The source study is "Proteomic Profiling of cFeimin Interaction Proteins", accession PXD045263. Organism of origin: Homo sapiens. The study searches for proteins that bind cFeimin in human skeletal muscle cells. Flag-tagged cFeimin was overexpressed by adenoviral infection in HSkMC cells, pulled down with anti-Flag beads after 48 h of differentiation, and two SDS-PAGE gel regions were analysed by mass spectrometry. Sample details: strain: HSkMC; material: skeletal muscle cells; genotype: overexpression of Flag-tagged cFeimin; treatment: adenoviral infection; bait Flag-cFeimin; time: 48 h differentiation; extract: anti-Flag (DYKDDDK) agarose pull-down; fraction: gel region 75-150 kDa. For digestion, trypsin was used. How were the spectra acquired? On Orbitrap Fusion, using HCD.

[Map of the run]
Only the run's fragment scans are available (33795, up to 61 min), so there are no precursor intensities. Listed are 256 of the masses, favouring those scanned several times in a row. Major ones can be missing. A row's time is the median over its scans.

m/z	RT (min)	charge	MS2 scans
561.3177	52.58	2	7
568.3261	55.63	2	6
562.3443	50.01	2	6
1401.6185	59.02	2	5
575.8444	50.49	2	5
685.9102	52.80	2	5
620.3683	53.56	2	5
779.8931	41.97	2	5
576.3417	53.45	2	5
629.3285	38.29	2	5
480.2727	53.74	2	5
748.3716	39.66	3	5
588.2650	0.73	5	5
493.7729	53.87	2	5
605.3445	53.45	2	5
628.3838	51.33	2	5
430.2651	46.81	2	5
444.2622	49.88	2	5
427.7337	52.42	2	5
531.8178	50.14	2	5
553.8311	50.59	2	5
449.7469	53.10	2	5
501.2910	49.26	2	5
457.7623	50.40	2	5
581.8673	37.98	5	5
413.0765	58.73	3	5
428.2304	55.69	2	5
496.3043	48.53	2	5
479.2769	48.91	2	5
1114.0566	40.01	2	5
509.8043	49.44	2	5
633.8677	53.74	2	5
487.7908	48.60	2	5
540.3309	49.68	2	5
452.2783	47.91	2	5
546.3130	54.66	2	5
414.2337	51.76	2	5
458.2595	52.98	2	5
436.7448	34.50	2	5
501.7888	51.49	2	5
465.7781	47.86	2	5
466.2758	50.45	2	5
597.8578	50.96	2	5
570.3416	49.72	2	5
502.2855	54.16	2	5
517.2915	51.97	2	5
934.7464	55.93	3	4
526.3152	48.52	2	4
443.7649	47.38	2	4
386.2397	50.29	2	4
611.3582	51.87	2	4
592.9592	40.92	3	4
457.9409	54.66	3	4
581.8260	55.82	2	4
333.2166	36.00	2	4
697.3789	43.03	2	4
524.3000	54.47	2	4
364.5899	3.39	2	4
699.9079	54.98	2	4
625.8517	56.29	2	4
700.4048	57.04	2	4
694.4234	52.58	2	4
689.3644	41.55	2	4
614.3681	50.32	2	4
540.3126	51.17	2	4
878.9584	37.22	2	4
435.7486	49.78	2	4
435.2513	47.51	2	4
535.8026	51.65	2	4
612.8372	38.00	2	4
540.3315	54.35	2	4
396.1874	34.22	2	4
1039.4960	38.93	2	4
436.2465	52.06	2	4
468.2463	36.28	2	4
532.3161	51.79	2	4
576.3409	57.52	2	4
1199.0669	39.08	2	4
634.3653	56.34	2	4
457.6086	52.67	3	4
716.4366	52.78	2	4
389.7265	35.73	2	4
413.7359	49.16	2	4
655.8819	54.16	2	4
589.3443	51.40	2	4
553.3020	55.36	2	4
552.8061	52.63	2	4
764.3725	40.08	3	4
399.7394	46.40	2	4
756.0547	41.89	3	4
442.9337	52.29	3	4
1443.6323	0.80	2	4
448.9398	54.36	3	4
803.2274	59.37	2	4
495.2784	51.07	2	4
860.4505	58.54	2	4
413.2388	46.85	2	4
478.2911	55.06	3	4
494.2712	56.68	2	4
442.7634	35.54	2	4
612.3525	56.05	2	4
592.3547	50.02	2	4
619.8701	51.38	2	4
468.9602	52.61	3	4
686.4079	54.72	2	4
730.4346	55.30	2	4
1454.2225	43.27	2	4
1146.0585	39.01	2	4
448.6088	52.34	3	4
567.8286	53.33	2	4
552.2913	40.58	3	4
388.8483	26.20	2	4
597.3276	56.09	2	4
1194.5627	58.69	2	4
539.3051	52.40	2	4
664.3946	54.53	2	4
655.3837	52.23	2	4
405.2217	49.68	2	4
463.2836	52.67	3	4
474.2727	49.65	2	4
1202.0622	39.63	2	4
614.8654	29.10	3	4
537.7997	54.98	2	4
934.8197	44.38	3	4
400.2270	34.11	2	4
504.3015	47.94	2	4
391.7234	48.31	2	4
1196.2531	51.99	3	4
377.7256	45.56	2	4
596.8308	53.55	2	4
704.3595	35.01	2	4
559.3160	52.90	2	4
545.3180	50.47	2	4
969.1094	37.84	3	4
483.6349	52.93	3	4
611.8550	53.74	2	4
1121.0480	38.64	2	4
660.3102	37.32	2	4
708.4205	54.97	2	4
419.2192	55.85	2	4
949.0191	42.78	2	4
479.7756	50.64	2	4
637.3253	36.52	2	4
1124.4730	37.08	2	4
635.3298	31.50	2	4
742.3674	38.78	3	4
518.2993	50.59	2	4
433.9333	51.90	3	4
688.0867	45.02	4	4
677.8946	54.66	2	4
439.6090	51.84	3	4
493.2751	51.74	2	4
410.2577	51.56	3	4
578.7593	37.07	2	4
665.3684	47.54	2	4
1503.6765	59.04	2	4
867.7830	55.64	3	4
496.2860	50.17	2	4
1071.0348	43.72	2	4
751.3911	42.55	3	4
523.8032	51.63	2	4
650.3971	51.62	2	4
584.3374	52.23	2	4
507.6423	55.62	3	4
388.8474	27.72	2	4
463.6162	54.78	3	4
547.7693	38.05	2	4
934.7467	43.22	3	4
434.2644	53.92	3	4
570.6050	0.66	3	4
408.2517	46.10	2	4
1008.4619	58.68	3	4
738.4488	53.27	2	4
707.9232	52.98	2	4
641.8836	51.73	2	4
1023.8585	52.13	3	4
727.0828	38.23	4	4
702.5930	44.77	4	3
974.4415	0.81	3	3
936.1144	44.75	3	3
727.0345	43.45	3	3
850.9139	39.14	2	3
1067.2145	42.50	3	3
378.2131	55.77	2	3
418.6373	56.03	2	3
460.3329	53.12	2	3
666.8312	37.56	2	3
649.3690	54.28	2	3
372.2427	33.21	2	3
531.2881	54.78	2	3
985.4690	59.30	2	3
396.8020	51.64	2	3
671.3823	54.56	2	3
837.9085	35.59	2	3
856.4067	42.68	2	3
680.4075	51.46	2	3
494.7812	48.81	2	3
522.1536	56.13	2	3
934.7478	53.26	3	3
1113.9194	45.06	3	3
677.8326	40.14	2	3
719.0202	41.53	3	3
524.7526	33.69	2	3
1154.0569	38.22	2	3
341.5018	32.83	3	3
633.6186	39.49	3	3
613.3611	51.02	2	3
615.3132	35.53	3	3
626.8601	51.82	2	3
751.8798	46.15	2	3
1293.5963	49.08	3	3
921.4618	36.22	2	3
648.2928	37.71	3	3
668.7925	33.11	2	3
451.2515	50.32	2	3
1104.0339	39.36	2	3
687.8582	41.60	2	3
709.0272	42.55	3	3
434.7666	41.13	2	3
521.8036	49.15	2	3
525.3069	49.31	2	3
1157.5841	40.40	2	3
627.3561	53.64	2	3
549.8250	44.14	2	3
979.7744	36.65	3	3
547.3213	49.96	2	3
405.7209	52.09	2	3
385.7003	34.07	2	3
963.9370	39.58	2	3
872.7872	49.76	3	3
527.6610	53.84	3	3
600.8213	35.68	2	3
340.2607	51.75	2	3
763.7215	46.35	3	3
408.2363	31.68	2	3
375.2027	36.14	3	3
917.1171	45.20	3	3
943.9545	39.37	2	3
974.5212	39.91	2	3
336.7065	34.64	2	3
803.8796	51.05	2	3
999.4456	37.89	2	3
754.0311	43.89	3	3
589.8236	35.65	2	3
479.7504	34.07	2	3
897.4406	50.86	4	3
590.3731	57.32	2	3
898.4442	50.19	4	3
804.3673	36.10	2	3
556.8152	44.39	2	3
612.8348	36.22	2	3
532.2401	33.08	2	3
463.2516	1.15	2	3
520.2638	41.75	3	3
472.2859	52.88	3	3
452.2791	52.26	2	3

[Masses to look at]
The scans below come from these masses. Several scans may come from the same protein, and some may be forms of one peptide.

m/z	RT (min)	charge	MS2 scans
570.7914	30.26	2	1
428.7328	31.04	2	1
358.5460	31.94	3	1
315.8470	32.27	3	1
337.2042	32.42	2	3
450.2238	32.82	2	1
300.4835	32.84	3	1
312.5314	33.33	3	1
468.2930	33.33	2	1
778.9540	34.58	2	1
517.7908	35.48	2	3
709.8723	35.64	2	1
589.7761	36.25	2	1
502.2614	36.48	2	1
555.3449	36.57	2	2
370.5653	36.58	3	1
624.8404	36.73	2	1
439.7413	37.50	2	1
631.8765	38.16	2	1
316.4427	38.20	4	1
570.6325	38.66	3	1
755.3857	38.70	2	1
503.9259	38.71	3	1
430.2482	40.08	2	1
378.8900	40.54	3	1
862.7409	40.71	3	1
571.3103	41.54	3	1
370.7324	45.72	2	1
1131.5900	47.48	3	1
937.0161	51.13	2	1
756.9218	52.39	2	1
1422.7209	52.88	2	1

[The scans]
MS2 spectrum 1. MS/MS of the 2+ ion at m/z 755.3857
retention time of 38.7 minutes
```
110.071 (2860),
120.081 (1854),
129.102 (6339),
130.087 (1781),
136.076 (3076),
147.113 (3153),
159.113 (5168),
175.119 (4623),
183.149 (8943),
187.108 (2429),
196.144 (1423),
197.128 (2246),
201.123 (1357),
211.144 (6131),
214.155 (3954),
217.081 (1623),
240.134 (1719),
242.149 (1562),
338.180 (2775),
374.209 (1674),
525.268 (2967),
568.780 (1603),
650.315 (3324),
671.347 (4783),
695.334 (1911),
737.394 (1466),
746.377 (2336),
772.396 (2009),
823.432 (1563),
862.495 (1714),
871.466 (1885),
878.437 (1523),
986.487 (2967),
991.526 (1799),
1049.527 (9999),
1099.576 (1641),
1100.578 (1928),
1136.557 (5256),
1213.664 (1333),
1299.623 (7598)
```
Rank 1: PIYSPEKVEEYR
Posterior probability: 0.99
Assigned peaks: immonium Y at 136.076, y1 at 175.119, a2 at 183.149, b2 at 211.144, y2 at 338.180, b3 at 374.209, y8^2 at 525.268, y9^2 at 568.780, y10^2 at 650.315, y5 at 695.334, prec-18^2 at 746.377, y6 at 823.432, y8 at 1049.527, y9 at 1136.557, y10 at 1299.623

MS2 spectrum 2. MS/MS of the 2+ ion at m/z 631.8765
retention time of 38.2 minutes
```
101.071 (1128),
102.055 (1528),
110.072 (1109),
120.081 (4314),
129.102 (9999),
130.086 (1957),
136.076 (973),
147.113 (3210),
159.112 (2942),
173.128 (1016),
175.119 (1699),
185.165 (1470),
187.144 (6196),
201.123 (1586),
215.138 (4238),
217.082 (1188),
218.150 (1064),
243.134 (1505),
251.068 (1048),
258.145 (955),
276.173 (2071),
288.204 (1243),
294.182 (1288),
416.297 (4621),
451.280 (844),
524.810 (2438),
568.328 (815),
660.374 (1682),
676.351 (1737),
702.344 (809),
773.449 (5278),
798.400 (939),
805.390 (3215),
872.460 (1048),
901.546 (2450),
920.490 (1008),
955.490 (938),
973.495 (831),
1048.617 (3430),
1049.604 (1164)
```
Rank 1: TLFKLEDLRK
Posterior probability: 0.99
Assigned peaks: immonium E at 102.055, immonium F at 120.081, y1-18 at 129.102, y1-17 at 130.086, y1 at 147.113, a2 at 187.144, b2 at 215.138, internal-LE at 243.134, y3 at 416.297, y7^2 at 451.280, y8^2 at 524.810, y5 at 660.374, y6 at 773.449, y7 at 901.546, y8 at 1048.617

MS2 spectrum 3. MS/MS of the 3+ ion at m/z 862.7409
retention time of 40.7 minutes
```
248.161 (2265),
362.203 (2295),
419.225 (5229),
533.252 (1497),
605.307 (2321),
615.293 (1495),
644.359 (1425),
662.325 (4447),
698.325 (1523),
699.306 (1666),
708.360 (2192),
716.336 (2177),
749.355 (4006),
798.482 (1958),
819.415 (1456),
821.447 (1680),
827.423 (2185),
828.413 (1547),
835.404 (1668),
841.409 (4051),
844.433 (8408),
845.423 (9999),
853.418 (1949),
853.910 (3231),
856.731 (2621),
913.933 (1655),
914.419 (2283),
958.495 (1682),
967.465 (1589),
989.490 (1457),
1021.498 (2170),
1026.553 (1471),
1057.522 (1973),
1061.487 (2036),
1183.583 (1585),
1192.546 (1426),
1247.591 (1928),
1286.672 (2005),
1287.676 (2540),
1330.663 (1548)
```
Rank 1: EGSEAASKGDFLFSSDHLIEM(+15.99)ATK
Posterior probability: 0.90
Assigned peaks: y2 at 248.161, y11-18^2 at 615.293, y6-64 at 644.359, y6 at 708.360, y7 at 821.447, prec-64^3 at 841.409, prec-18^3 at 856.731, y16^2 at 913.933, y8 at 958.495, y18^2 at 1021.498, b12 at 1192.546, y11 at 1247.591, y12-64 at 1330.663

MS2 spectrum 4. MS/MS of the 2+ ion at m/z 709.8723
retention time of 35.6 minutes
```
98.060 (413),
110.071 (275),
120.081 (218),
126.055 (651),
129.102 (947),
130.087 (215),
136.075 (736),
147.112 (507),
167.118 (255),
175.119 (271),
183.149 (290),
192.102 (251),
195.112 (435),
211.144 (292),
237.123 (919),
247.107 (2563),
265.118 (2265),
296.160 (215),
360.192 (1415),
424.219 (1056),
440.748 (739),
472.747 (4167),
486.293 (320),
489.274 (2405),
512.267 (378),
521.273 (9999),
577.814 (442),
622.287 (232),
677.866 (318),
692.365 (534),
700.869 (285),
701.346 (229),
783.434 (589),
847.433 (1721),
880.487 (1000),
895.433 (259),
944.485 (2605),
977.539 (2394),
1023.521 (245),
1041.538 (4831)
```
Rank 1: YTIPPPKEQM(+15.99)AK
Posterior probability: 0.99
Assigned peaks: y1-18 at 129.102, y1-17 at 130.087, immonium Y at 136.075, y1 at 147.112, internal-PP-28 at 167.118, internal-IP-28 at 183.149, internal-PP at 195.112, internal-IP at 211.144, a2 at 237.123, b2-18 at 247.107, b2 at 265.118, b3-18 at 360.192, y7^2 at 424.219, y8-64^2 at 440.748, y8^2 at 472.747, y9-64^2 at 489.274, y9-18^2 at 512.267, y9^2 at 521.273, y10^2 at 577.814, y5 at 622.287, prec-64^2 at 677.866, prec-18^2 at 700.869, y7-64 at 783.434, y7 at 847.433, y8-64 at 880.487, y8 at 944.485, y9-64 at 977.539, y9-18 at 1023.521, y9 at 1041.538

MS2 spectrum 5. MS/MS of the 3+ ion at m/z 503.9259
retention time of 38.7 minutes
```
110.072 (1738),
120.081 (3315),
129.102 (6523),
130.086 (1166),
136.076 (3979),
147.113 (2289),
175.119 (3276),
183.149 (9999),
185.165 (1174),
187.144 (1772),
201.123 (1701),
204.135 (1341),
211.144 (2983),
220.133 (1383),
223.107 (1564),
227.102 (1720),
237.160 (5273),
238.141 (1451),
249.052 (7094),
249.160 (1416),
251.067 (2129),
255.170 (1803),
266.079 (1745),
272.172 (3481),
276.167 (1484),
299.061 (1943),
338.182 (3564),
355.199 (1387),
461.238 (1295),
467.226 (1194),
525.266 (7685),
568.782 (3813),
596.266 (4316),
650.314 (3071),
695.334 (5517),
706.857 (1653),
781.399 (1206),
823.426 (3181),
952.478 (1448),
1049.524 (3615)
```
The same neutral mass as scan 1, in a different charge state and at about the same time. The peaks in common include that scan's y1, y2, y5, y6, y8, y8^2, y9^2 and y10^2.
Rank 1: PIYSPEKVEEYR
Posterior probability: 0.99
Assigned peaks: immonium Y at 136.076, y1 at 175.119, a2 at 183.149, b2 at 211.144, internal-PE at 227.102, y2 at 338.182, internal-PEK at 355.199, b4 at 461.238, y3 at 467.226, y8^2 at 525.266, y9^2 at 568.782, y4 at 596.266, y10^2 at 650.314, y5 at 695.334, y11^2 at 706.857, y6 at 823.426, y7 at 952.478, y8 at 1049.524

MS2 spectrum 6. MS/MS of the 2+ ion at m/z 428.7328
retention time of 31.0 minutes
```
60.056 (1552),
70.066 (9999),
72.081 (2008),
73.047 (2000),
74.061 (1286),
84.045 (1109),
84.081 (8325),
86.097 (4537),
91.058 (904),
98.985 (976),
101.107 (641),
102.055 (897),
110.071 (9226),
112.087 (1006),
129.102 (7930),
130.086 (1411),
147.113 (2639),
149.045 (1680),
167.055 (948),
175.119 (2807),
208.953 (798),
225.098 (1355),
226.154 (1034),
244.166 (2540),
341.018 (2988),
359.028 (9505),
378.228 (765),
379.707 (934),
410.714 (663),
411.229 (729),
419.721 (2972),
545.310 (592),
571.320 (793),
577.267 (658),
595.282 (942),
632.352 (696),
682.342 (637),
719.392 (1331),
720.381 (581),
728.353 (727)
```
Rank 1: HSTLSSPK
Posterior probability: 0.99
Assigned peaks: immonium P at 70.066, immonium T at 74.061, immonium K-17 at 84.081, immonium L/I at 86.097, immonium K at 101.107, immonium H at 110.071, y1-18 at 129.102, y1-17 at 130.086, y1 at 147.113, b2 at 225.098, y2-18 at 226.154, y2 at 244.166, prec-18^2 at 419.721, b6-18 at 595.282, y7 at 719.392

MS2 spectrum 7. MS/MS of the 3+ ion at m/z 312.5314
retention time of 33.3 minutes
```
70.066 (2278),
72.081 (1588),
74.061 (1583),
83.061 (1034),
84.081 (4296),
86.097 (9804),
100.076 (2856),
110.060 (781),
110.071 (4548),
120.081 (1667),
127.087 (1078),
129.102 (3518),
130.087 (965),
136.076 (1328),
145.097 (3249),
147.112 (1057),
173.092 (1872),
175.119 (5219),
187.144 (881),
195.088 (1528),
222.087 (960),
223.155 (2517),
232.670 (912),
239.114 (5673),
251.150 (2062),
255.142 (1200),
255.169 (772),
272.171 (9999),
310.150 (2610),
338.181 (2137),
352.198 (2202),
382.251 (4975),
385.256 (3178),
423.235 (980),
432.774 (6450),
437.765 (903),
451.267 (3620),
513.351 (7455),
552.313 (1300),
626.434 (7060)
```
Rank 1: ATHIKLPR
Posterior probability: 0.99
Assigned peaks: immonium P at 70.066, immonium T at 74.061, immonium K-17 at 84.081, immonium L/I at 86.097, immonium H at 110.071, a2 at 145.097, b2 at 173.092, y1 at 175.119, internal-HI-28 at 223.155, internal-TH at 239.114, internal-HI at 251.150, y2-17 at 255.142, y6^3 at 255.169, y2 at 272.171, b3 at 310.150, internal-THI at 352.198, y6^2 at 382.251, y3 at 385.256, b4 at 423.235, y7^2 at 432.774, y4 at 513.351, y5 at 626.434

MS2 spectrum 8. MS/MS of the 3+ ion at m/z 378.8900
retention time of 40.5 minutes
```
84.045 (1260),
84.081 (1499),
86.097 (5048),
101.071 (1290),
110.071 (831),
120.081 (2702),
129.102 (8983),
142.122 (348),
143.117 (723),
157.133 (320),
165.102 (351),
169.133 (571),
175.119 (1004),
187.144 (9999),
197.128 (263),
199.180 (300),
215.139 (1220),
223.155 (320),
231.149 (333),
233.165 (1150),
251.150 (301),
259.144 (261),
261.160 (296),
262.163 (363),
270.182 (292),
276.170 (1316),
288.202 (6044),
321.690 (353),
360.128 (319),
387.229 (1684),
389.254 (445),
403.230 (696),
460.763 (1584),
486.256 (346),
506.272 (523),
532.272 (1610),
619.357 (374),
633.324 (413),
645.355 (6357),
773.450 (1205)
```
Compared with scan 2, this peptide measures about 128.09 Da lighter. The peaks in common include that scan's b2. Shifted by that mass, divided by the ion's charge: scan 2's y3 to 288.202 (y2 here), y5 to 532.272 (y4 here), y6 to 645.355 (y5 here), y7 to 773.450 (y6 here), y7^2 to 387.229 (y6^2 here).
Rank 1: TLFKLEDLR
Posterior probability: 0.99
Assigned peaks: immonium E-18 at 84.045, immonium K-17 at 84.081, immonium L/I at 86.097, immonium F at 120.081, y1 at 175.119, a2 at 187.144, b2-18 at 197.128, b2 at 215.139, internal-LF-28 at 233.165, internal-LF at 261.160, internal-FK at 276.170, y2 at 288.202, y6^2 at 387.229, internal-LFK at 389.254, y3 at 403.230, y7^2 at 460.763, internal-KLED at 486.256, y4 at 532.272, y5 at 645.355, y6 at 773.450

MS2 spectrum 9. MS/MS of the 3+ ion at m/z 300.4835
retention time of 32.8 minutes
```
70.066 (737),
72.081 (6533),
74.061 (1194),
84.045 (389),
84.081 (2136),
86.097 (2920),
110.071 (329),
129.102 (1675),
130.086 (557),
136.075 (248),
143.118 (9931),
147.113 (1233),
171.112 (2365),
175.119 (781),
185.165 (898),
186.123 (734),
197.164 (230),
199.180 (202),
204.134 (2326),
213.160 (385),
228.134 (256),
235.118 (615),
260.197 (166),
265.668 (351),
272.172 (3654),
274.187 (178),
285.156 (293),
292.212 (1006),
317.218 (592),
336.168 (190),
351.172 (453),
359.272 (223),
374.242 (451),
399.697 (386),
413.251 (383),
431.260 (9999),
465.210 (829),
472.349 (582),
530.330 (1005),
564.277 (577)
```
Rank 1: TPHEIM(+15.99)R
Posterior probability: 0.85
Also possible: anything else (0.15)
Assigned peaks: immonium P at 70.066, a1 at 74.061, immonium E-18 at 84.045, immonium L/I at 86.097, immonium H at 110.071, a2 at 171.112, y1 at 175.119, b3 at 336.168, y5^2 at 351.172, y6^2 at 399.697, b4 at 465.210, y4 at 564.277

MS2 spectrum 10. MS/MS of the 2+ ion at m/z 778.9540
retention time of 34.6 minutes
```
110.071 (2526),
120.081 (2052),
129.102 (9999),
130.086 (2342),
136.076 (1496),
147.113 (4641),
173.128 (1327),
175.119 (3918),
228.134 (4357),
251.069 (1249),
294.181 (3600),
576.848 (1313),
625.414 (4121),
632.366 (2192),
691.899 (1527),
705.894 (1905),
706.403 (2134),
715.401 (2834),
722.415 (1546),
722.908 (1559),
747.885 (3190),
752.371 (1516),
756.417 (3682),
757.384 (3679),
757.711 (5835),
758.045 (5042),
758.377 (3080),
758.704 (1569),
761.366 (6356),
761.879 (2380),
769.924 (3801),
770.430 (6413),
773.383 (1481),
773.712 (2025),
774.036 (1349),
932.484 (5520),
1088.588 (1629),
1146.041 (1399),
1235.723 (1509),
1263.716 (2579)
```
Rank 1: INLKRPPTAGSQFK
Posterior probability: 0.90
Assigned peaks: immonium F at 120.081, y1-18 at 129.102, y1-17 at 130.086, y1 at 147.113, b2 at 228.134, y2 at 294.181, b5 at 625.414, b12^2 at 632.366, b13^2 at 705.894, prec-17^2 at 770.430, y9 at 932.484, y10 at 1088.588, a12 at 1235.723, b12 at 1263.716

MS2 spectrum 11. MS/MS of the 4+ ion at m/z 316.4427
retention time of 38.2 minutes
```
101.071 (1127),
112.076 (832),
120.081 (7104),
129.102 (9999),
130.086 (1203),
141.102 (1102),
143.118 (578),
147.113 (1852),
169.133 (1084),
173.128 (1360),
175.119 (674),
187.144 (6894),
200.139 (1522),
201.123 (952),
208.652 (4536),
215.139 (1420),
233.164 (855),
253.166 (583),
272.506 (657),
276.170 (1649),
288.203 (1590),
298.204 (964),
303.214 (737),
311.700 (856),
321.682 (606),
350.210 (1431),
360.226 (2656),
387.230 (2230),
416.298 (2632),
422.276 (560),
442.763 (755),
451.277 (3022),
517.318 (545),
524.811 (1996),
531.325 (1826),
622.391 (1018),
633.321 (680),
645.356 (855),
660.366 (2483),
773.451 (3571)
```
Same neutral mass as scan 2, in a different charge state and at about the same time. Shared peaks include that scan's b2, y1, y3, y5, y6, y7^2 and y8^2.
Rank 1: TLFKLEDLRK
Posterior probability: 0.99
Assigned peaks: immonium F at 120.081, y1-18 at 129.102, y1-17 at 130.086, y1 at 147.113, a2 at 187.144, y3-17^2 at 200.139, y3^2 at 208.652, b2 at 215.139, internal-FK at 276.170, y2 at 303.214, y5-18^2 at 321.682, y8^3 at 350.210, y6^2 at 387.230, y3 at 416.298, y7-17^2 at 442.763, y7^2 at 451.277, y8^2 at 524.811, y4 at 531.325, y5 at 660.366, y6 at 773.451

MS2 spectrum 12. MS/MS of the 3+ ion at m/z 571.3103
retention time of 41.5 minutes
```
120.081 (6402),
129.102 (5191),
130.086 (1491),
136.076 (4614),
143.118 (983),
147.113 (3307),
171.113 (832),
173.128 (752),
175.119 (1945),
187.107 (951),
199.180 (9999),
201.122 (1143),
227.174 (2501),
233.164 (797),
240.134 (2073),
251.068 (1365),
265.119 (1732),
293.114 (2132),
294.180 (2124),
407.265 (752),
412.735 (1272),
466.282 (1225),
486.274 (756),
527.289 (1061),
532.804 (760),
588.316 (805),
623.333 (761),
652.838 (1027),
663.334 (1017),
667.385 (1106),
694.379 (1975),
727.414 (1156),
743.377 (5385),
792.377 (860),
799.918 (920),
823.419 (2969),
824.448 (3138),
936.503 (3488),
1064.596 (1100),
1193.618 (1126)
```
Rank 1: LIYEEKLEASELFK
Posterior probability: 0.99
Assigned peaks: immonium F at 120.081, y1-18 at 129.102, y1-17 at 130.086, immonium Y at 136.076, y1 at 147.113, a2 at 199.180, b2 at 227.174, internal-YE-28 at 265.119, internal-YE at 293.114, y2 at 294.180, y3 at 407.265, y9^2 at 532.804, y10-18^2 at 588.316, y5 at 623.333, y11-18^2 at 652.838, y6 at 694.379, y12^2 at 743.377, y13^2 at 799.918, y7 at 823.419, y8 at 936.503, y9 at 1064.596

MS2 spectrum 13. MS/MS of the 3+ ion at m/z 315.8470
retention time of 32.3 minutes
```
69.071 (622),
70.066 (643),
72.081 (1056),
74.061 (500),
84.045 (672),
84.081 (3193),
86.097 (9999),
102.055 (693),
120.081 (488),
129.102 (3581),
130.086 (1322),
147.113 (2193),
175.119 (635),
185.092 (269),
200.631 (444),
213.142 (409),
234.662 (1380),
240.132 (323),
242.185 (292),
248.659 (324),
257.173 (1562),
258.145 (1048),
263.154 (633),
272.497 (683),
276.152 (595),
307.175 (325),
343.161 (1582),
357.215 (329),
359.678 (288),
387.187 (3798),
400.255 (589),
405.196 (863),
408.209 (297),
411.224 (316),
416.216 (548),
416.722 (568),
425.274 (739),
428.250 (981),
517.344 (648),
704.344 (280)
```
Rank 1: LKDAIEEK
Posterior probability: 0.99
Assigned peaks: y1^2 at 74.061, immonium E-18 at 84.045, immonium K-17 at 84.081, immonium L/I at 86.097, immonium E at 102.055, y1-18 at 129.102, y1-17 at 130.086, y1 at 147.113, b2 at 242.185, y2-18 at 258.145, y2 at 276.152, b3 at 357.215, y3-18 at 387.187, a4 at 400.255, y3 at 405.196, y7-17^2 at 408.209, b4-17 at 411.224, y7^2 at 416.722, b4 at 428.250, y6 at 704.344

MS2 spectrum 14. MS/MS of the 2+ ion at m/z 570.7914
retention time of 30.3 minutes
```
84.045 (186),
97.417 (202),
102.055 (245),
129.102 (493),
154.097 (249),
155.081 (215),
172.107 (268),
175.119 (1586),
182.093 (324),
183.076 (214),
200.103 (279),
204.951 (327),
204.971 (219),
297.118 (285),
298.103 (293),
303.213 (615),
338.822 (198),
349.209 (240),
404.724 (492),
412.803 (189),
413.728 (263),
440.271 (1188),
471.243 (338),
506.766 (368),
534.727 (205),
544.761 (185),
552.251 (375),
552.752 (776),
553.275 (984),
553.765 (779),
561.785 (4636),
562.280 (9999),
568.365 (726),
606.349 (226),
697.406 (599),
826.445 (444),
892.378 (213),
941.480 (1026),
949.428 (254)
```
Rank 1: QADEEKHKR
Posterior probability: 0.99
Assigned peaks: immonium E-18 at 84.045, immonium E at 102.055, a2 at 172.107, y1 at 175.119, b2-18 at 182.093, b2-17 at 183.076, b2 at 200.103, b3-18 at 297.118, b3-17 at 298.103, y2 at 303.213, y5^2 at 349.209, y6-18^2 at 404.724, y6^2 at 413.728, y3 at 440.271, y7^2 at 471.243, y8^2 at 506.766, prec-18^2 at 561.785, prec-17^2 at 562.280, y4 at 568.365, y5 at 697.406, y6 at 826.445, y7 at 941.480, b8-17 at 949.428

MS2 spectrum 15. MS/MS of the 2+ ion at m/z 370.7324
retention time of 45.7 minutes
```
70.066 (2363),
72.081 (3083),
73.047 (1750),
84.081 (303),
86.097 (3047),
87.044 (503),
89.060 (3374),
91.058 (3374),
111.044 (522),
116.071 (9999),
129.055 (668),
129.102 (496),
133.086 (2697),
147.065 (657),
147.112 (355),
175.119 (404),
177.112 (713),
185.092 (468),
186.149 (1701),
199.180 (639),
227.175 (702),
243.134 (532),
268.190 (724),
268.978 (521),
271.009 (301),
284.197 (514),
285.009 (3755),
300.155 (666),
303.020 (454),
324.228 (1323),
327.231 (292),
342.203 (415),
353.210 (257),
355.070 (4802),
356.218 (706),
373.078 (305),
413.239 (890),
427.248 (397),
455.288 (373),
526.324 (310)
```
Rank 1: LLEVAVP
Posterior probability: 0.98
Assigned peaks: immonium P at 70.066, immonium V at 72.081, immonium L/I at 86.097, y1 at 116.071, a2 at 199.180, b2 at 227.175, internal-EVA at 300.155, internal-LEV at 342.203, b3 at 356.218, internal-LEVA at 413.239, b4 at 455.288, b5 at 526.324

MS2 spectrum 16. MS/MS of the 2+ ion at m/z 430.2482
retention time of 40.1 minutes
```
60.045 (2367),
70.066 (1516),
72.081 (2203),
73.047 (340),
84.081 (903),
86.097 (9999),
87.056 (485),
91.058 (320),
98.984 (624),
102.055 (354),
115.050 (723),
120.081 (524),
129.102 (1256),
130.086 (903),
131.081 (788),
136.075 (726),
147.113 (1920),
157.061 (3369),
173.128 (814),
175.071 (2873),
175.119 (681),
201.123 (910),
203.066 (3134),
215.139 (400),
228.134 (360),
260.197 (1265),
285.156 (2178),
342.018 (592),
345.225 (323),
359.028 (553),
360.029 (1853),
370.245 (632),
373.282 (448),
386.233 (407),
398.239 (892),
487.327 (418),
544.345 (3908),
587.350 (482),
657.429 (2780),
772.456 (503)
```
Rank 1: SDLGNLLK
Posterior probability: 0.99
Assigned peaks: a1 at 60.045, immonium K-17 at 84.081, immonium L/I at 86.097, immonium N at 87.056, y1-18 at 129.102, y1-17 at 130.086, y1 at 147.113, a2 at 175.071, b2 at 203.066, internal-NL at 228.134, y2 at 260.197, internal-LGN at 285.156, y3 at 373.282, internal-LGNL at 398.239, y4 at 487.327, y5 at 544.345, y6 at 657.429, y7 at 772.456

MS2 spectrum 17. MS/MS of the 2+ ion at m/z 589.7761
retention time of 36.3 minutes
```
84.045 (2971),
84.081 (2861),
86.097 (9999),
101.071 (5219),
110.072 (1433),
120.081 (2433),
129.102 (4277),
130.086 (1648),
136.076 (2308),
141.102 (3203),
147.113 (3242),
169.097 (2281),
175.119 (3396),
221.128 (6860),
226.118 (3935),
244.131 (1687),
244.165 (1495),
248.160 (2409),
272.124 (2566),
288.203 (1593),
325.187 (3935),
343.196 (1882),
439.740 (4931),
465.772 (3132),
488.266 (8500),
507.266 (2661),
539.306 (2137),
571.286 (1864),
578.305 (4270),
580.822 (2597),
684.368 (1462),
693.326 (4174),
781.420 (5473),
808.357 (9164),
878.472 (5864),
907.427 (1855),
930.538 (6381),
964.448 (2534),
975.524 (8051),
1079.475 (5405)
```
Rank 1: VN(+0.98)GVDDAANFR
Posterior probability: 0.99
Assigned peaks: immonium F at 120.081, y1 at 175.119, a3 at 244.131, b3 at 272.124, y4 at 507.266, y5 at 578.305, y6 at 693.326, y7 at 808.357, y8 at 907.427, y9 at 964.448, y10 at 1079.475

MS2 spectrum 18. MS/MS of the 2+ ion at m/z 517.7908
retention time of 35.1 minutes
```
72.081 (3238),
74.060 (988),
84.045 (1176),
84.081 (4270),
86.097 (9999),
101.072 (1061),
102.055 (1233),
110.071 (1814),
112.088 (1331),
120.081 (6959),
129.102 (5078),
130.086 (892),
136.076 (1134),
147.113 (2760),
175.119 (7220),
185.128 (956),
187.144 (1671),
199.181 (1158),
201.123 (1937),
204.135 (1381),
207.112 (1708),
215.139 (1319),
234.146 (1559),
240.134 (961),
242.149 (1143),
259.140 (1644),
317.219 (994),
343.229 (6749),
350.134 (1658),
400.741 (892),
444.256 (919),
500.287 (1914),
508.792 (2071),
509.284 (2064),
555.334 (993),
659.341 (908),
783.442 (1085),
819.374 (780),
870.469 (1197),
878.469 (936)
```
Rank 1: FSDIQIRR
Posterior probability: 0.70
Also possible: anything else (0.30)
Assigned peaks: immonium Q-17 at 84.045, immonium L/I at 86.097, immonium Q at 101.072, immonium R-17 at 112.088, immonium F at 120.081, y1 at 175.119, a2 at 207.112, internal-IQ at 242.149, y5^2 at 343.229, b3 at 350.134, y6^2 at 400.741, y7^2 at 444.256, y4-17 at 555.334, y6-17 at 783.442

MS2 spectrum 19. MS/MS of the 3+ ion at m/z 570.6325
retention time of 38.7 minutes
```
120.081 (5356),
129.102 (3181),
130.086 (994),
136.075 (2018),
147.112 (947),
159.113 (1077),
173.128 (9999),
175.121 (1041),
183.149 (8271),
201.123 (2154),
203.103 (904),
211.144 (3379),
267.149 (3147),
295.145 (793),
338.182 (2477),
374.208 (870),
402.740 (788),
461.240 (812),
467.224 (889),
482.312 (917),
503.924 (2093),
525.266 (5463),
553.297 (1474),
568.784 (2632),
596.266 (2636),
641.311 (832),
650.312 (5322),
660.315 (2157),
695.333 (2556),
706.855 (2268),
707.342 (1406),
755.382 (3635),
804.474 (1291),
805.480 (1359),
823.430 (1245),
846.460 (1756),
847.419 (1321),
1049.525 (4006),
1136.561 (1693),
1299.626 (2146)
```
Against scan 1, the neutral mass is about 200.12 Da heavier. Recurring here: that scan's y5, y6, y8, y8^2, y9, y9^2, y10 and y10^2.
Rank 1: SLPIYSPEKVEEYR
Posterior probability: 0.99
Assigned peaks: immonium Y at 136.075, a2 at 173.128, y1 at 175.121, internal-LP-28 at 183.149, b2 at 201.123, internal-LP at 211.144, y2 at 338.182, internal-PIY at 374.208, internal-PIYS at 461.240, y3 at 467.224, y12^3 at 503.924, y8^2 at 525.266, y9^2 at 568.784, y4 at 596.266, y10-18^2 at 641.311, y10^2 at 650.312, y5 at 695.333, y11^2 at 706.855, y12^2 at 755.382, y6 at 823.430, y8 at 1049.525, y9 at 1136.561, y10 at 1299.626

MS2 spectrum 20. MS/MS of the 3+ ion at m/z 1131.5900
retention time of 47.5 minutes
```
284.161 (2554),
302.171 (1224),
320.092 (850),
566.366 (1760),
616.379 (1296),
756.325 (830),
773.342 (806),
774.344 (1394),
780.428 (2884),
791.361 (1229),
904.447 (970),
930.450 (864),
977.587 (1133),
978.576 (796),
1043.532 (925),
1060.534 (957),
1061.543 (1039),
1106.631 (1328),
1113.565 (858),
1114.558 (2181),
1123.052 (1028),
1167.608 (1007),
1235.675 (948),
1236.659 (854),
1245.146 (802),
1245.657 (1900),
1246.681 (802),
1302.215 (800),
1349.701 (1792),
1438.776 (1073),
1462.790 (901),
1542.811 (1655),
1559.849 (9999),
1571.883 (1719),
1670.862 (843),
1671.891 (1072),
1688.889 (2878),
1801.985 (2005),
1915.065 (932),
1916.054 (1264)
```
Rank 1: TSLLDNM(+15.99)IGVGDM(+15.99)VLLEPLNEETFINNLKK
Posterior probability: 0.90
Assigned peaks: b3-18 at 284.161, b3 at 302.171, internal-GDM(+15.99) at 320.092, y5 at 616.379, b7-18 at 773.342, b7-17 at 774.344, y13^2 at 780.428, b7 at 791.361, b8 at 904.447, y8 at 977.587, b10 at 1060.534, b10 M+1 at 1061.543, y9 at 1106.631, y10 at 1235.675, y22-17^2 at 1236.659, y22^2 at 1245.146, y22^2 M+1 at 1245.657, y11 at 1349.701, y12 at 1462.790, y13-17 at 1542.811, y13 at 1559.849, y14-18 at 1670.862, y14-17 at 1671.891, y14 at 1688.889, y15 at 1801.985, y16 at 1915.065, y16 M+1 at 1916.054

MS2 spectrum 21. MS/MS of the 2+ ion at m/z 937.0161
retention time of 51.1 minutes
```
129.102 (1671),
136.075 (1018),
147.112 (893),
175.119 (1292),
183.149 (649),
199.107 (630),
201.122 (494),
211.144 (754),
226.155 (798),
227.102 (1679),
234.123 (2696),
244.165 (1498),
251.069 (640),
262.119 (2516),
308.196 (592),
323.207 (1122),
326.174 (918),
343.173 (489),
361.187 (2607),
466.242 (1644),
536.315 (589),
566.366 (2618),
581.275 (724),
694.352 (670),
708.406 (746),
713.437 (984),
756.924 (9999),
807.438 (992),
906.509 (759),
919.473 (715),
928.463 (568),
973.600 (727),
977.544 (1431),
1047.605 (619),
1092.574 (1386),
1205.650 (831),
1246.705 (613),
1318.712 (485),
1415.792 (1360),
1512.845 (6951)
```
Rank 1: NFVPPLLDAVLIDYQR
Posterior probability: 0.99
Assigned peaks: immonium Y at 136.075, y1 at 175.119, internal-PL-28 at 183.149, internal-PL at 211.144, a2 at 234.123, b2 at 262.119, internal-PPL at 308.196, b3-18 at 343.173, b3 at 361.187, y3 at 466.242, y4 at 581.275, y5 at 694.352, y12^2 at 708.406, y13^2 at 756.924, y6 at 807.438, y7 at 906.509, y8 at 977.544, y9 at 1092.574, y10 at 1205.650, y12 at 1415.792, y13 at 1512.845

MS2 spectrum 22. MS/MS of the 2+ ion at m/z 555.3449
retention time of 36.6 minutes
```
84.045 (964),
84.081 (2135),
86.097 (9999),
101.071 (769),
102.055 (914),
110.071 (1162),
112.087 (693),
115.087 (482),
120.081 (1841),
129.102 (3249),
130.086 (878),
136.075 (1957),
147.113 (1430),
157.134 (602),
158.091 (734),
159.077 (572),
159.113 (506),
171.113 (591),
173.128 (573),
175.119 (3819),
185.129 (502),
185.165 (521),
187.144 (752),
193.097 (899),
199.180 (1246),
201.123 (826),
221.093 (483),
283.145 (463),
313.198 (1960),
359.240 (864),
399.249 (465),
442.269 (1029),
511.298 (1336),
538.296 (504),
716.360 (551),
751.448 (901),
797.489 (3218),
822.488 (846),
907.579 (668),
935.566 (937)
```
Rank 1: VGRPIVEALR
Posterior probability: 0.90
Assigned peaks: immonium E-18 at 84.045, immonium L/I at 86.097, immonium E at 102.055, immonium R-17 at 112.087, a2 at 129.102, internal-AL-28 at 157.134, y1-17 at 158.091, y1 at 175.119, internal-AL at 185.129, b3 at 313.198, y3 at 359.240, y7^2 at 399.249, b7 at 751.448, y7 at 797.489, b8 at 822.488, a9 at 907.579, b9 at 935.566

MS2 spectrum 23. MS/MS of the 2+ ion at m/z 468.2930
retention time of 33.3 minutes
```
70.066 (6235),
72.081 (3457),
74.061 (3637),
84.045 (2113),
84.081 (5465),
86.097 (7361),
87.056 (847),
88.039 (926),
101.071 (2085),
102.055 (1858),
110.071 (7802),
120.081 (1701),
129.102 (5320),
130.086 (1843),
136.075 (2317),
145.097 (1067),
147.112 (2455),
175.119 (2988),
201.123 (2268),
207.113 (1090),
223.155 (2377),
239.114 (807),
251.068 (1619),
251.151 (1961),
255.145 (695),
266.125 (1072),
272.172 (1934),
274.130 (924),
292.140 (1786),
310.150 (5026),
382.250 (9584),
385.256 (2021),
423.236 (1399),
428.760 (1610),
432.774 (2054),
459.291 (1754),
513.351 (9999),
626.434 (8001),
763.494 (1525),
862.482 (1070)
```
Same neutral mass as scan 7, at another charge and at about the same time. The peaks in common include that scan's b4, y1, y2, y3, y4, y5, y6^2 and y7^2.
Rank 1: ATHIKLPR
Posterior probability: 0.99
Assigned peaks: immonium P at 70.066, immonium T at 74.061, immonium K-17 at 84.081, immonium L/I at 86.097, immonium H at 110.071, a2 at 145.097, y1 at 175.119, internal-HI-28 at 223.155, internal-TH at 239.114, internal-HI at 251.151, y2-17 at 255.145, y2 at 272.172, b3-18 at 292.140, b3 at 310.150, y6^2 at 382.250, y3 at 385.256, b4 at 423.236, y7^2 at 432.774, prec-18^2 at 459.291, y4 at 513.351, y5 at 626.434, y6 at 763.494

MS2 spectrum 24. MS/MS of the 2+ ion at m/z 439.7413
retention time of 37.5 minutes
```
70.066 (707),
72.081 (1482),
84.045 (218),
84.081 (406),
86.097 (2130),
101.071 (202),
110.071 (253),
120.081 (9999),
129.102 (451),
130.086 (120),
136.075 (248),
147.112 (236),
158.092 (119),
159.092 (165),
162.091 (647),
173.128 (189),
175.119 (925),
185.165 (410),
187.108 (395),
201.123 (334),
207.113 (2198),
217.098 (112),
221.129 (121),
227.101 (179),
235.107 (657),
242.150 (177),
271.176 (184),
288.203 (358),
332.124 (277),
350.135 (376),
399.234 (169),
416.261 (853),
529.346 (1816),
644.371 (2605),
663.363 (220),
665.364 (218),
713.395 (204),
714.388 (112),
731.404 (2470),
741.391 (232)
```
Rank 1: FSDIQIR
Posterior probability: 0.99
Assigned peaks: immonium Q-17 at 84.045, immonium L/I at 86.097, immonium Q at 101.071, immonium F at 120.081, y1-17 at 158.092, y1 at 175.119, a2 at 207.113, b2-18 at 217.098, b2 at 235.107, internal-IQ at 242.150, y2-17 at 271.176, y2 at 288.203, b3-18 at 332.124, b3 at 350.135, y3-17 at 399.234, y3 at 416.261, y4 at 529.346, y5 at 644.371, y6-18 at 713.395, y6 at 731.404

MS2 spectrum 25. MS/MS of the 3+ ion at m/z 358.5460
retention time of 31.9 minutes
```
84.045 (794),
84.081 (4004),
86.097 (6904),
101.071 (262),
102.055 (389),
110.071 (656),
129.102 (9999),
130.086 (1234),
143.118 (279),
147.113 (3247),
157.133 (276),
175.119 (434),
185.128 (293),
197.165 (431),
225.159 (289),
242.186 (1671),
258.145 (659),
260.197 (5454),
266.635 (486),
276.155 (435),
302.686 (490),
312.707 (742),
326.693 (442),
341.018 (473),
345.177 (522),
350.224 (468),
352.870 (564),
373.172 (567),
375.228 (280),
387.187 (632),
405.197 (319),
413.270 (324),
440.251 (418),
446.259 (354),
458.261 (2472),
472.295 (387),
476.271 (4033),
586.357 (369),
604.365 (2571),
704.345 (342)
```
Compared with scan 13, the neutral mass is about 128.10 Da heavier. Recurring here: scan 13's y1, y2, y3 and y6.
Rank 1: KLKDAIEEK
Posterior probability: 0.99
Assigned peaks: immonium E-18 at 84.045, immonium K-17 at 84.081, immonium L/I at 86.097, immonium E at 102.055, y1-18 at 129.102, y1-17 at 130.086, y1 at 147.113, b2-17 at 225.159, b2 at 242.186, y2-18 at 258.145, y2 at 276.155, prec-17^3 at 352.870, y3-18 at 387.187, y3 at 405.197, y6 at 704.345

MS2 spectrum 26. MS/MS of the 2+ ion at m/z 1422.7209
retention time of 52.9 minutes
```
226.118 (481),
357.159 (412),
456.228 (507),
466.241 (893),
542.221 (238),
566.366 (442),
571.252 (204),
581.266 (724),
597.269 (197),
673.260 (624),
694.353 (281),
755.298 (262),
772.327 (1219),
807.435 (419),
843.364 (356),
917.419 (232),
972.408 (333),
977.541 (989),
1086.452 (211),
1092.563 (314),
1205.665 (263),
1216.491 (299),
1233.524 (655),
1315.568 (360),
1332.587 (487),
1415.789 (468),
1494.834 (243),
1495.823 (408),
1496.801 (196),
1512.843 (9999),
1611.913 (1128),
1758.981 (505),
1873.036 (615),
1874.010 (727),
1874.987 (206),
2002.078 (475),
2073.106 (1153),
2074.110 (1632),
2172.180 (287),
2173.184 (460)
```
Compared with scan 21, the neutral mass is about 971.41 Da heavier. Recurring here: that scan's y4, y5, y6, y8, y9, y10, y12 and y13. Moved by the same mass: that scan's b2 to 1233.524 (b11 here), b3 to 1332.587 (b12 here).
Rank 1: SNDPQMVAENFVPPLLDAVLIDYQR
Posterior probability: 0.99
Assigned peaks: internal-PQ at 226.118, internal-PQM at 357.159, internal-PQMV at 456.228, y3 at 466.241, b5 at 542.221, y4 at 581.266, b6 at 673.260, y5 at 694.353, b7-17 at 755.298, b7 at 772.327, y6 at 807.435, b8 at 843.364, b9 at 972.408, y8 at 977.541, b10 at 1086.452, y9 at 1092.563, y10 at 1205.665, b11-17 at 1216.491, b11 at 1233.524, b12-17 at 1315.568, b12 at 1332.587, y12 at 1415.789, y13-18 at 1494.834, y13-17 at 1495.823, y13 at 1512.843, y14 at 1611.913, y15 at 1758.981, y16 at 1873.036, y17 at 2002.078, y18 at 2073.106, y18 M+1 at 2074.110, y19 at 2172.180, y19 M+1 at 2173.184

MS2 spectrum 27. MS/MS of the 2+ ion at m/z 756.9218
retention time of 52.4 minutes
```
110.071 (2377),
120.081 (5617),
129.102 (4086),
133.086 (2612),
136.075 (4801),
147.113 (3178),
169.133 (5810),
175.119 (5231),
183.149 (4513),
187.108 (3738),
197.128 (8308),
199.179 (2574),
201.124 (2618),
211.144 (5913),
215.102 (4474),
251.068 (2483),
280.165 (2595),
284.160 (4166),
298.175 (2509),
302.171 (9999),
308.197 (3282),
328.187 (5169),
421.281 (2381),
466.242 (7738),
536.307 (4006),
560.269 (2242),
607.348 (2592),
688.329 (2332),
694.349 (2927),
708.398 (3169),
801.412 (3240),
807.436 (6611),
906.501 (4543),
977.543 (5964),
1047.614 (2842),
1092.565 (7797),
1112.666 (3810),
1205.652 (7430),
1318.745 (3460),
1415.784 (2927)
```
Relative to scan 21, this peptide measures about 360.19 Da lighter. Recurring here: scan 21's y5, y6, y7, y8, y9, y10, y12 and y12^2.
Rank 1: PPLLDAVLIDYQR
Posterior probability: 0.99
Assigned peaks: immonium Y at 136.075, y1 at 175.119, internal-PL-28 at 183.149, internal-PL at 211.144, b3 at 308.197, b4 at 421.281, y3 at 466.242, b5 at 536.307, b6 at 607.348, y5 at 694.349, y12^2 at 708.398, y6 at 807.436, y7 at 906.501, y8 at 977.543, b10 at 1047.614, y9 at 1092.565, y10 at 1205.652, y11 at 1318.745, y12 at 1415.784

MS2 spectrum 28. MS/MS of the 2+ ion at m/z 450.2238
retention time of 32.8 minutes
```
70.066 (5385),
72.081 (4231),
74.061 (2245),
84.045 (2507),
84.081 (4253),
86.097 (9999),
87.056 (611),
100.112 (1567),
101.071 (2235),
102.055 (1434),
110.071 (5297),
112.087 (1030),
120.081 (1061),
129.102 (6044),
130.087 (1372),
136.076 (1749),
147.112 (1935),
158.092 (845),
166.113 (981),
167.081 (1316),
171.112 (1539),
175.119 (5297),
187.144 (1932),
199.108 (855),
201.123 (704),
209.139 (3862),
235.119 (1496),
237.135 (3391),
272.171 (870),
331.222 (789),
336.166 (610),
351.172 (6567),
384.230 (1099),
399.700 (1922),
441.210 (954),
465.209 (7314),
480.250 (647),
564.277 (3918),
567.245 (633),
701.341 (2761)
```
The same neutral mass as scan 9, in a different charge state and at about the same time. The peaks in common include that scan's b3, b4, y1, y4, y5^2 and y6^2.
Rank 1: TPHEIM(+15.99)R
Posterior probability: 0.99
Assigned peaks: immonium P at 70.066, a1 at 74.061, immonium E-18 at 84.045, immonium L/I at 86.097, immonium E at 102.055, immonium H at 110.071, immonium R-17 at 112.087, y1-17 at 158.092, a2 at 171.112, y1 at 175.119, b2 at 199.108, internal-PH at 235.119, b3 at 336.166, y5^2 at 351.172, y6^2 at 399.700, b4 at 465.209, y4 at 564.277, y5 at 701.341

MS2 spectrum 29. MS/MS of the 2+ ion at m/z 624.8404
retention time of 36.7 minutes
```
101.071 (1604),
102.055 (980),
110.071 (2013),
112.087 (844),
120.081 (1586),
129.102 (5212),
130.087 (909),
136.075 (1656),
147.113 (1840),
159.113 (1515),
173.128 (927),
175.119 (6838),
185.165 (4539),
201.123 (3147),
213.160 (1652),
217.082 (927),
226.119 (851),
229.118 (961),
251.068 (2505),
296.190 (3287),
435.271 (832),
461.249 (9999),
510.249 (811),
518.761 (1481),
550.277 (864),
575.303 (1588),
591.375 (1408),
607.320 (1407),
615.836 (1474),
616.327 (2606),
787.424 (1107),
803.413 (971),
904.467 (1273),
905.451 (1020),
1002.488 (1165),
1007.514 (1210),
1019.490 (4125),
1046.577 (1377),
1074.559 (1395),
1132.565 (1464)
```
Rank 1: VLDTNDRFLR
Posterior probability: 0.99
Assigned peaks: immonium R-17 at 112.087, immonium F at 120.081, y1 at 175.119, a2 at 185.165, internal-LD-28 at 201.123, b2 at 213.160, internal-DT at 217.082, internal-LD at 229.118, y3 at 435.271, y7^2 at 461.249, y8-17^2 at 510.249, y8^2 at 518.761, y9^2 at 575.303, y4 at 591.375, prec-18^2 at 615.836, prec-17^2 at 616.327, y6-17 at 803.413, y7-17 at 904.467, y8-17 at 1019.490, b9 at 1074.559, y9-17 at 1132.565

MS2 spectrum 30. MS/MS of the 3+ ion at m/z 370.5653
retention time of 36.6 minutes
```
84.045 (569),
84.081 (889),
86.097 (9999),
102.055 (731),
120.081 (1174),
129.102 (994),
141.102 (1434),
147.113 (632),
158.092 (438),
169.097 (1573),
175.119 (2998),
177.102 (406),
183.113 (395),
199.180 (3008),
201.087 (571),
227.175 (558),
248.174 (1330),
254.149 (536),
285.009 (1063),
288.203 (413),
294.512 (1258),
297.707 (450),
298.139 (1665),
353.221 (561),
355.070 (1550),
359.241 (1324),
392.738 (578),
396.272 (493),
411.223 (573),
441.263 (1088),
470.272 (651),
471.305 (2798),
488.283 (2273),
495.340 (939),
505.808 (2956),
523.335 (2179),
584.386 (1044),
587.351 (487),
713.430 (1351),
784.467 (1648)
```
Rank 1: VGRPIVEALR
Posterior probability: 0.99
Assigned peaks: immonium E-18 at 84.045, immonium L/I at 86.097, immonium E at 102.055, a2 at 129.102, y1-17 at 158.092, y1 at 175.119, internal-EA at 201.087, y2 at 288.203, y3 at 359.241, y4-18 at 470.272, y4 at 488.283, a5 at 495.340, y9^2 at 505.808, b5 at 523.335, y5 at 587.351
Probably co-isolated: LLPAELPAKR (3+, m/z 369.90): b2 at 227.175, y4 at 471.305, y5 at 584.386, y6 at 713.430, y7 at 784.467

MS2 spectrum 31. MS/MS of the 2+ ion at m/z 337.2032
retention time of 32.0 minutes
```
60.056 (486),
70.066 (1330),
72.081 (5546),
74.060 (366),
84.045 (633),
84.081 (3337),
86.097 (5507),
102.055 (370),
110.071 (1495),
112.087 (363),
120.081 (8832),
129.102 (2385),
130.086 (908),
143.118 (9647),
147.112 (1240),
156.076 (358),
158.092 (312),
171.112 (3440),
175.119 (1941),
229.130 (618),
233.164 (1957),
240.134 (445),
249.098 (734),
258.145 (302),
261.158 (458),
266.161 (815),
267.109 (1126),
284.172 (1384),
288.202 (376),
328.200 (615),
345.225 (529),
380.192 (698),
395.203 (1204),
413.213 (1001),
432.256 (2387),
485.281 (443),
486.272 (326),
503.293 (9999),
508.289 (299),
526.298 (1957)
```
Rank 1: AVASVAR
Posterior probability: 0.90
Assigned peaks: immonium V at 72.081, immonium R-17 at 112.087, a2 at 143.118, y1-17 at 158.092, b2 at 171.112, y1 at 175.119, y2-17 at 229.130, internal-VAS-18 at 240.134, internal-VAS at 258.145, prec-18^2 at 328.200, y3 at 345.225, y4 at 432.256, y5-18 at 485.281, y5 at 503.293

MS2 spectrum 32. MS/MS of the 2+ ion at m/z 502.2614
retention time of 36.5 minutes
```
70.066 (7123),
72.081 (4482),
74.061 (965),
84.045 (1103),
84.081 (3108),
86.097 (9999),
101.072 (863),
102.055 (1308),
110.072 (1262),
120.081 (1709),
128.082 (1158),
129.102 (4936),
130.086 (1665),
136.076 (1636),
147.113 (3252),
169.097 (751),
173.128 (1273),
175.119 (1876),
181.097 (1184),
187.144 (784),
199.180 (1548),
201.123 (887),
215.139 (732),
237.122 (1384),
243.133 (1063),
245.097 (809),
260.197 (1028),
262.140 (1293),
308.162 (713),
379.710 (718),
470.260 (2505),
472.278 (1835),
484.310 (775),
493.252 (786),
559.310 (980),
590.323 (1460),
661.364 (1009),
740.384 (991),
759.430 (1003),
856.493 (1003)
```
Rank 1: M(+15.99)PSLSPIDK
Posterior probability: 0.99
Assigned peaks: immonium P at 70.066, immonium K-17 at 84.081, immonium L/I at 86.097, y1-18 at 129.102, y1-17 at 130.086, y1 at 147.113, internal-SL-28 at 173.128, b2-64 at 181.097, internal-SL at 201.123, b2 at 245.097, y2 at 262.140, prec-64^2 at 470.260, y4 at 472.278, prec-18^2 at 493.252, y5 at 559.310, y7 at 759.430, y8 at 856.493

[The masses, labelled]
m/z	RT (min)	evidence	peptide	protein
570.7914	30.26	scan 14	QADEEKHKR	XPO1
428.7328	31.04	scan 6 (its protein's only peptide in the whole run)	HSTLSSPK	PLEKHA5 (rests on one peptide)
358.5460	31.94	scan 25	KLKDAIEEK	MYO1B
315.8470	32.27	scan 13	LKDAIEEK	MYO1B
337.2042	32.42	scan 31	AVASVAR	GEMIN4
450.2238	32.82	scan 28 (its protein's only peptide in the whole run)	TPHEIM(+15.99)R	SAV1 (rests on one peptide)
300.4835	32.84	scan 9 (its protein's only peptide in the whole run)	TPHEIM(+15.99)R	SAV1 (rests on one peptide)
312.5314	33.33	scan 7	ATHIKLPR	MTHFD1
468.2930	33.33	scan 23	ATHIKLPR	MTHFD1
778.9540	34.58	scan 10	INLKRPPTAGSQFK	MYO1B
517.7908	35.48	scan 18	FSDIQIRR (uncertain)	MTHFD1, if the peptide is right
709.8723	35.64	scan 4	YTIPPPKEQM(+15.99)AK	-
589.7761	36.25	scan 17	VN(+0.98)GVDDAANFR	MYO1B
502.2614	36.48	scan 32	M(+15.99)PSLSPIDK	MYO1B
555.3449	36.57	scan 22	VGRPIVEALR	GEMIN4
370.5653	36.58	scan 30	VGRPIVEALR	GEMIN4
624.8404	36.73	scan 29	VLDTNDRFLR	MTHFD1 (or a close relative)
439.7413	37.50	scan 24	FSDIQIR	MTHFD1
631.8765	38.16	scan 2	TLFKLEDLRK	MYO1B
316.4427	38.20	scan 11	TLFKLEDLRK	MYO1B
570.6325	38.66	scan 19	SLPIYSPEKVEEYR	MYO1B
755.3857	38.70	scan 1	PIYSPEKVEEYR	MYO1B
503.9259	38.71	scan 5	PIYSPEKVEEYR	MYO1B
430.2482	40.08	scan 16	SDLGNLLK	OGT
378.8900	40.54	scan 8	TLFKLEDLR	MYO1B
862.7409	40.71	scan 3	EGSEAASKGDFLFSSDHLIEM(+15.99)ATK	MYO1B
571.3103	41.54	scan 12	LIYEEKLEASELFK	MYO1B
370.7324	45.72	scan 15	LLEVAVP	MYO1B (or a close relative)
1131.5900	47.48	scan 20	TSLLDNM(+15.99)IGVGDM(+15.99)VLLEPLNEETFINNLKK	MYO1B
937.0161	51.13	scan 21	NFVPPLLDAVLIDYQR	XPO1
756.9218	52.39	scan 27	PPLLDAVLIDYQR	XPO1
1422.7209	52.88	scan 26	SNDPQMVAENFVPPLLDAVLIDYQR	XPO1

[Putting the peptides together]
- Scans 1, 2, 3, 5, 8, 10, 11, 12, 13, 15, 17, 19, 20, 25 and 32: 13 peptides of Unconventional myosin-Ib (MYO1B, O43795). These scans cover residues 8-37, 60-73, 242-252, 562-575, 692-701, 889-897, 936-949, 978-986, 1053-1076 and 1130-1136 of its 1136 residues. 1 of the peptides could also come from a close relative.
- Scans 7, 23, 24 and 29: 3 peptides of C-1-tetrahydrofolate synthase, cytoplasmic (MTHFD1, P11586). These scans cover residues 67-74, 489-495 and 533-542 of its 935 residues. 1 of the peptides could also come from a close relative. Scan 18 may belong here too.
- Scans 14, 21, 26 and 27: 4 peptides of Exportin-1 (XPO1, O14980). These scans cover residues 766-790 and 1044-1052 of its 1071 residues.
- Scans 22, 30 and 31: 2 peptides of Gem-associated protein 4 (GEMIN4, P57678). These scans cover residues 42-51 and 545-551 of its 1058 residues.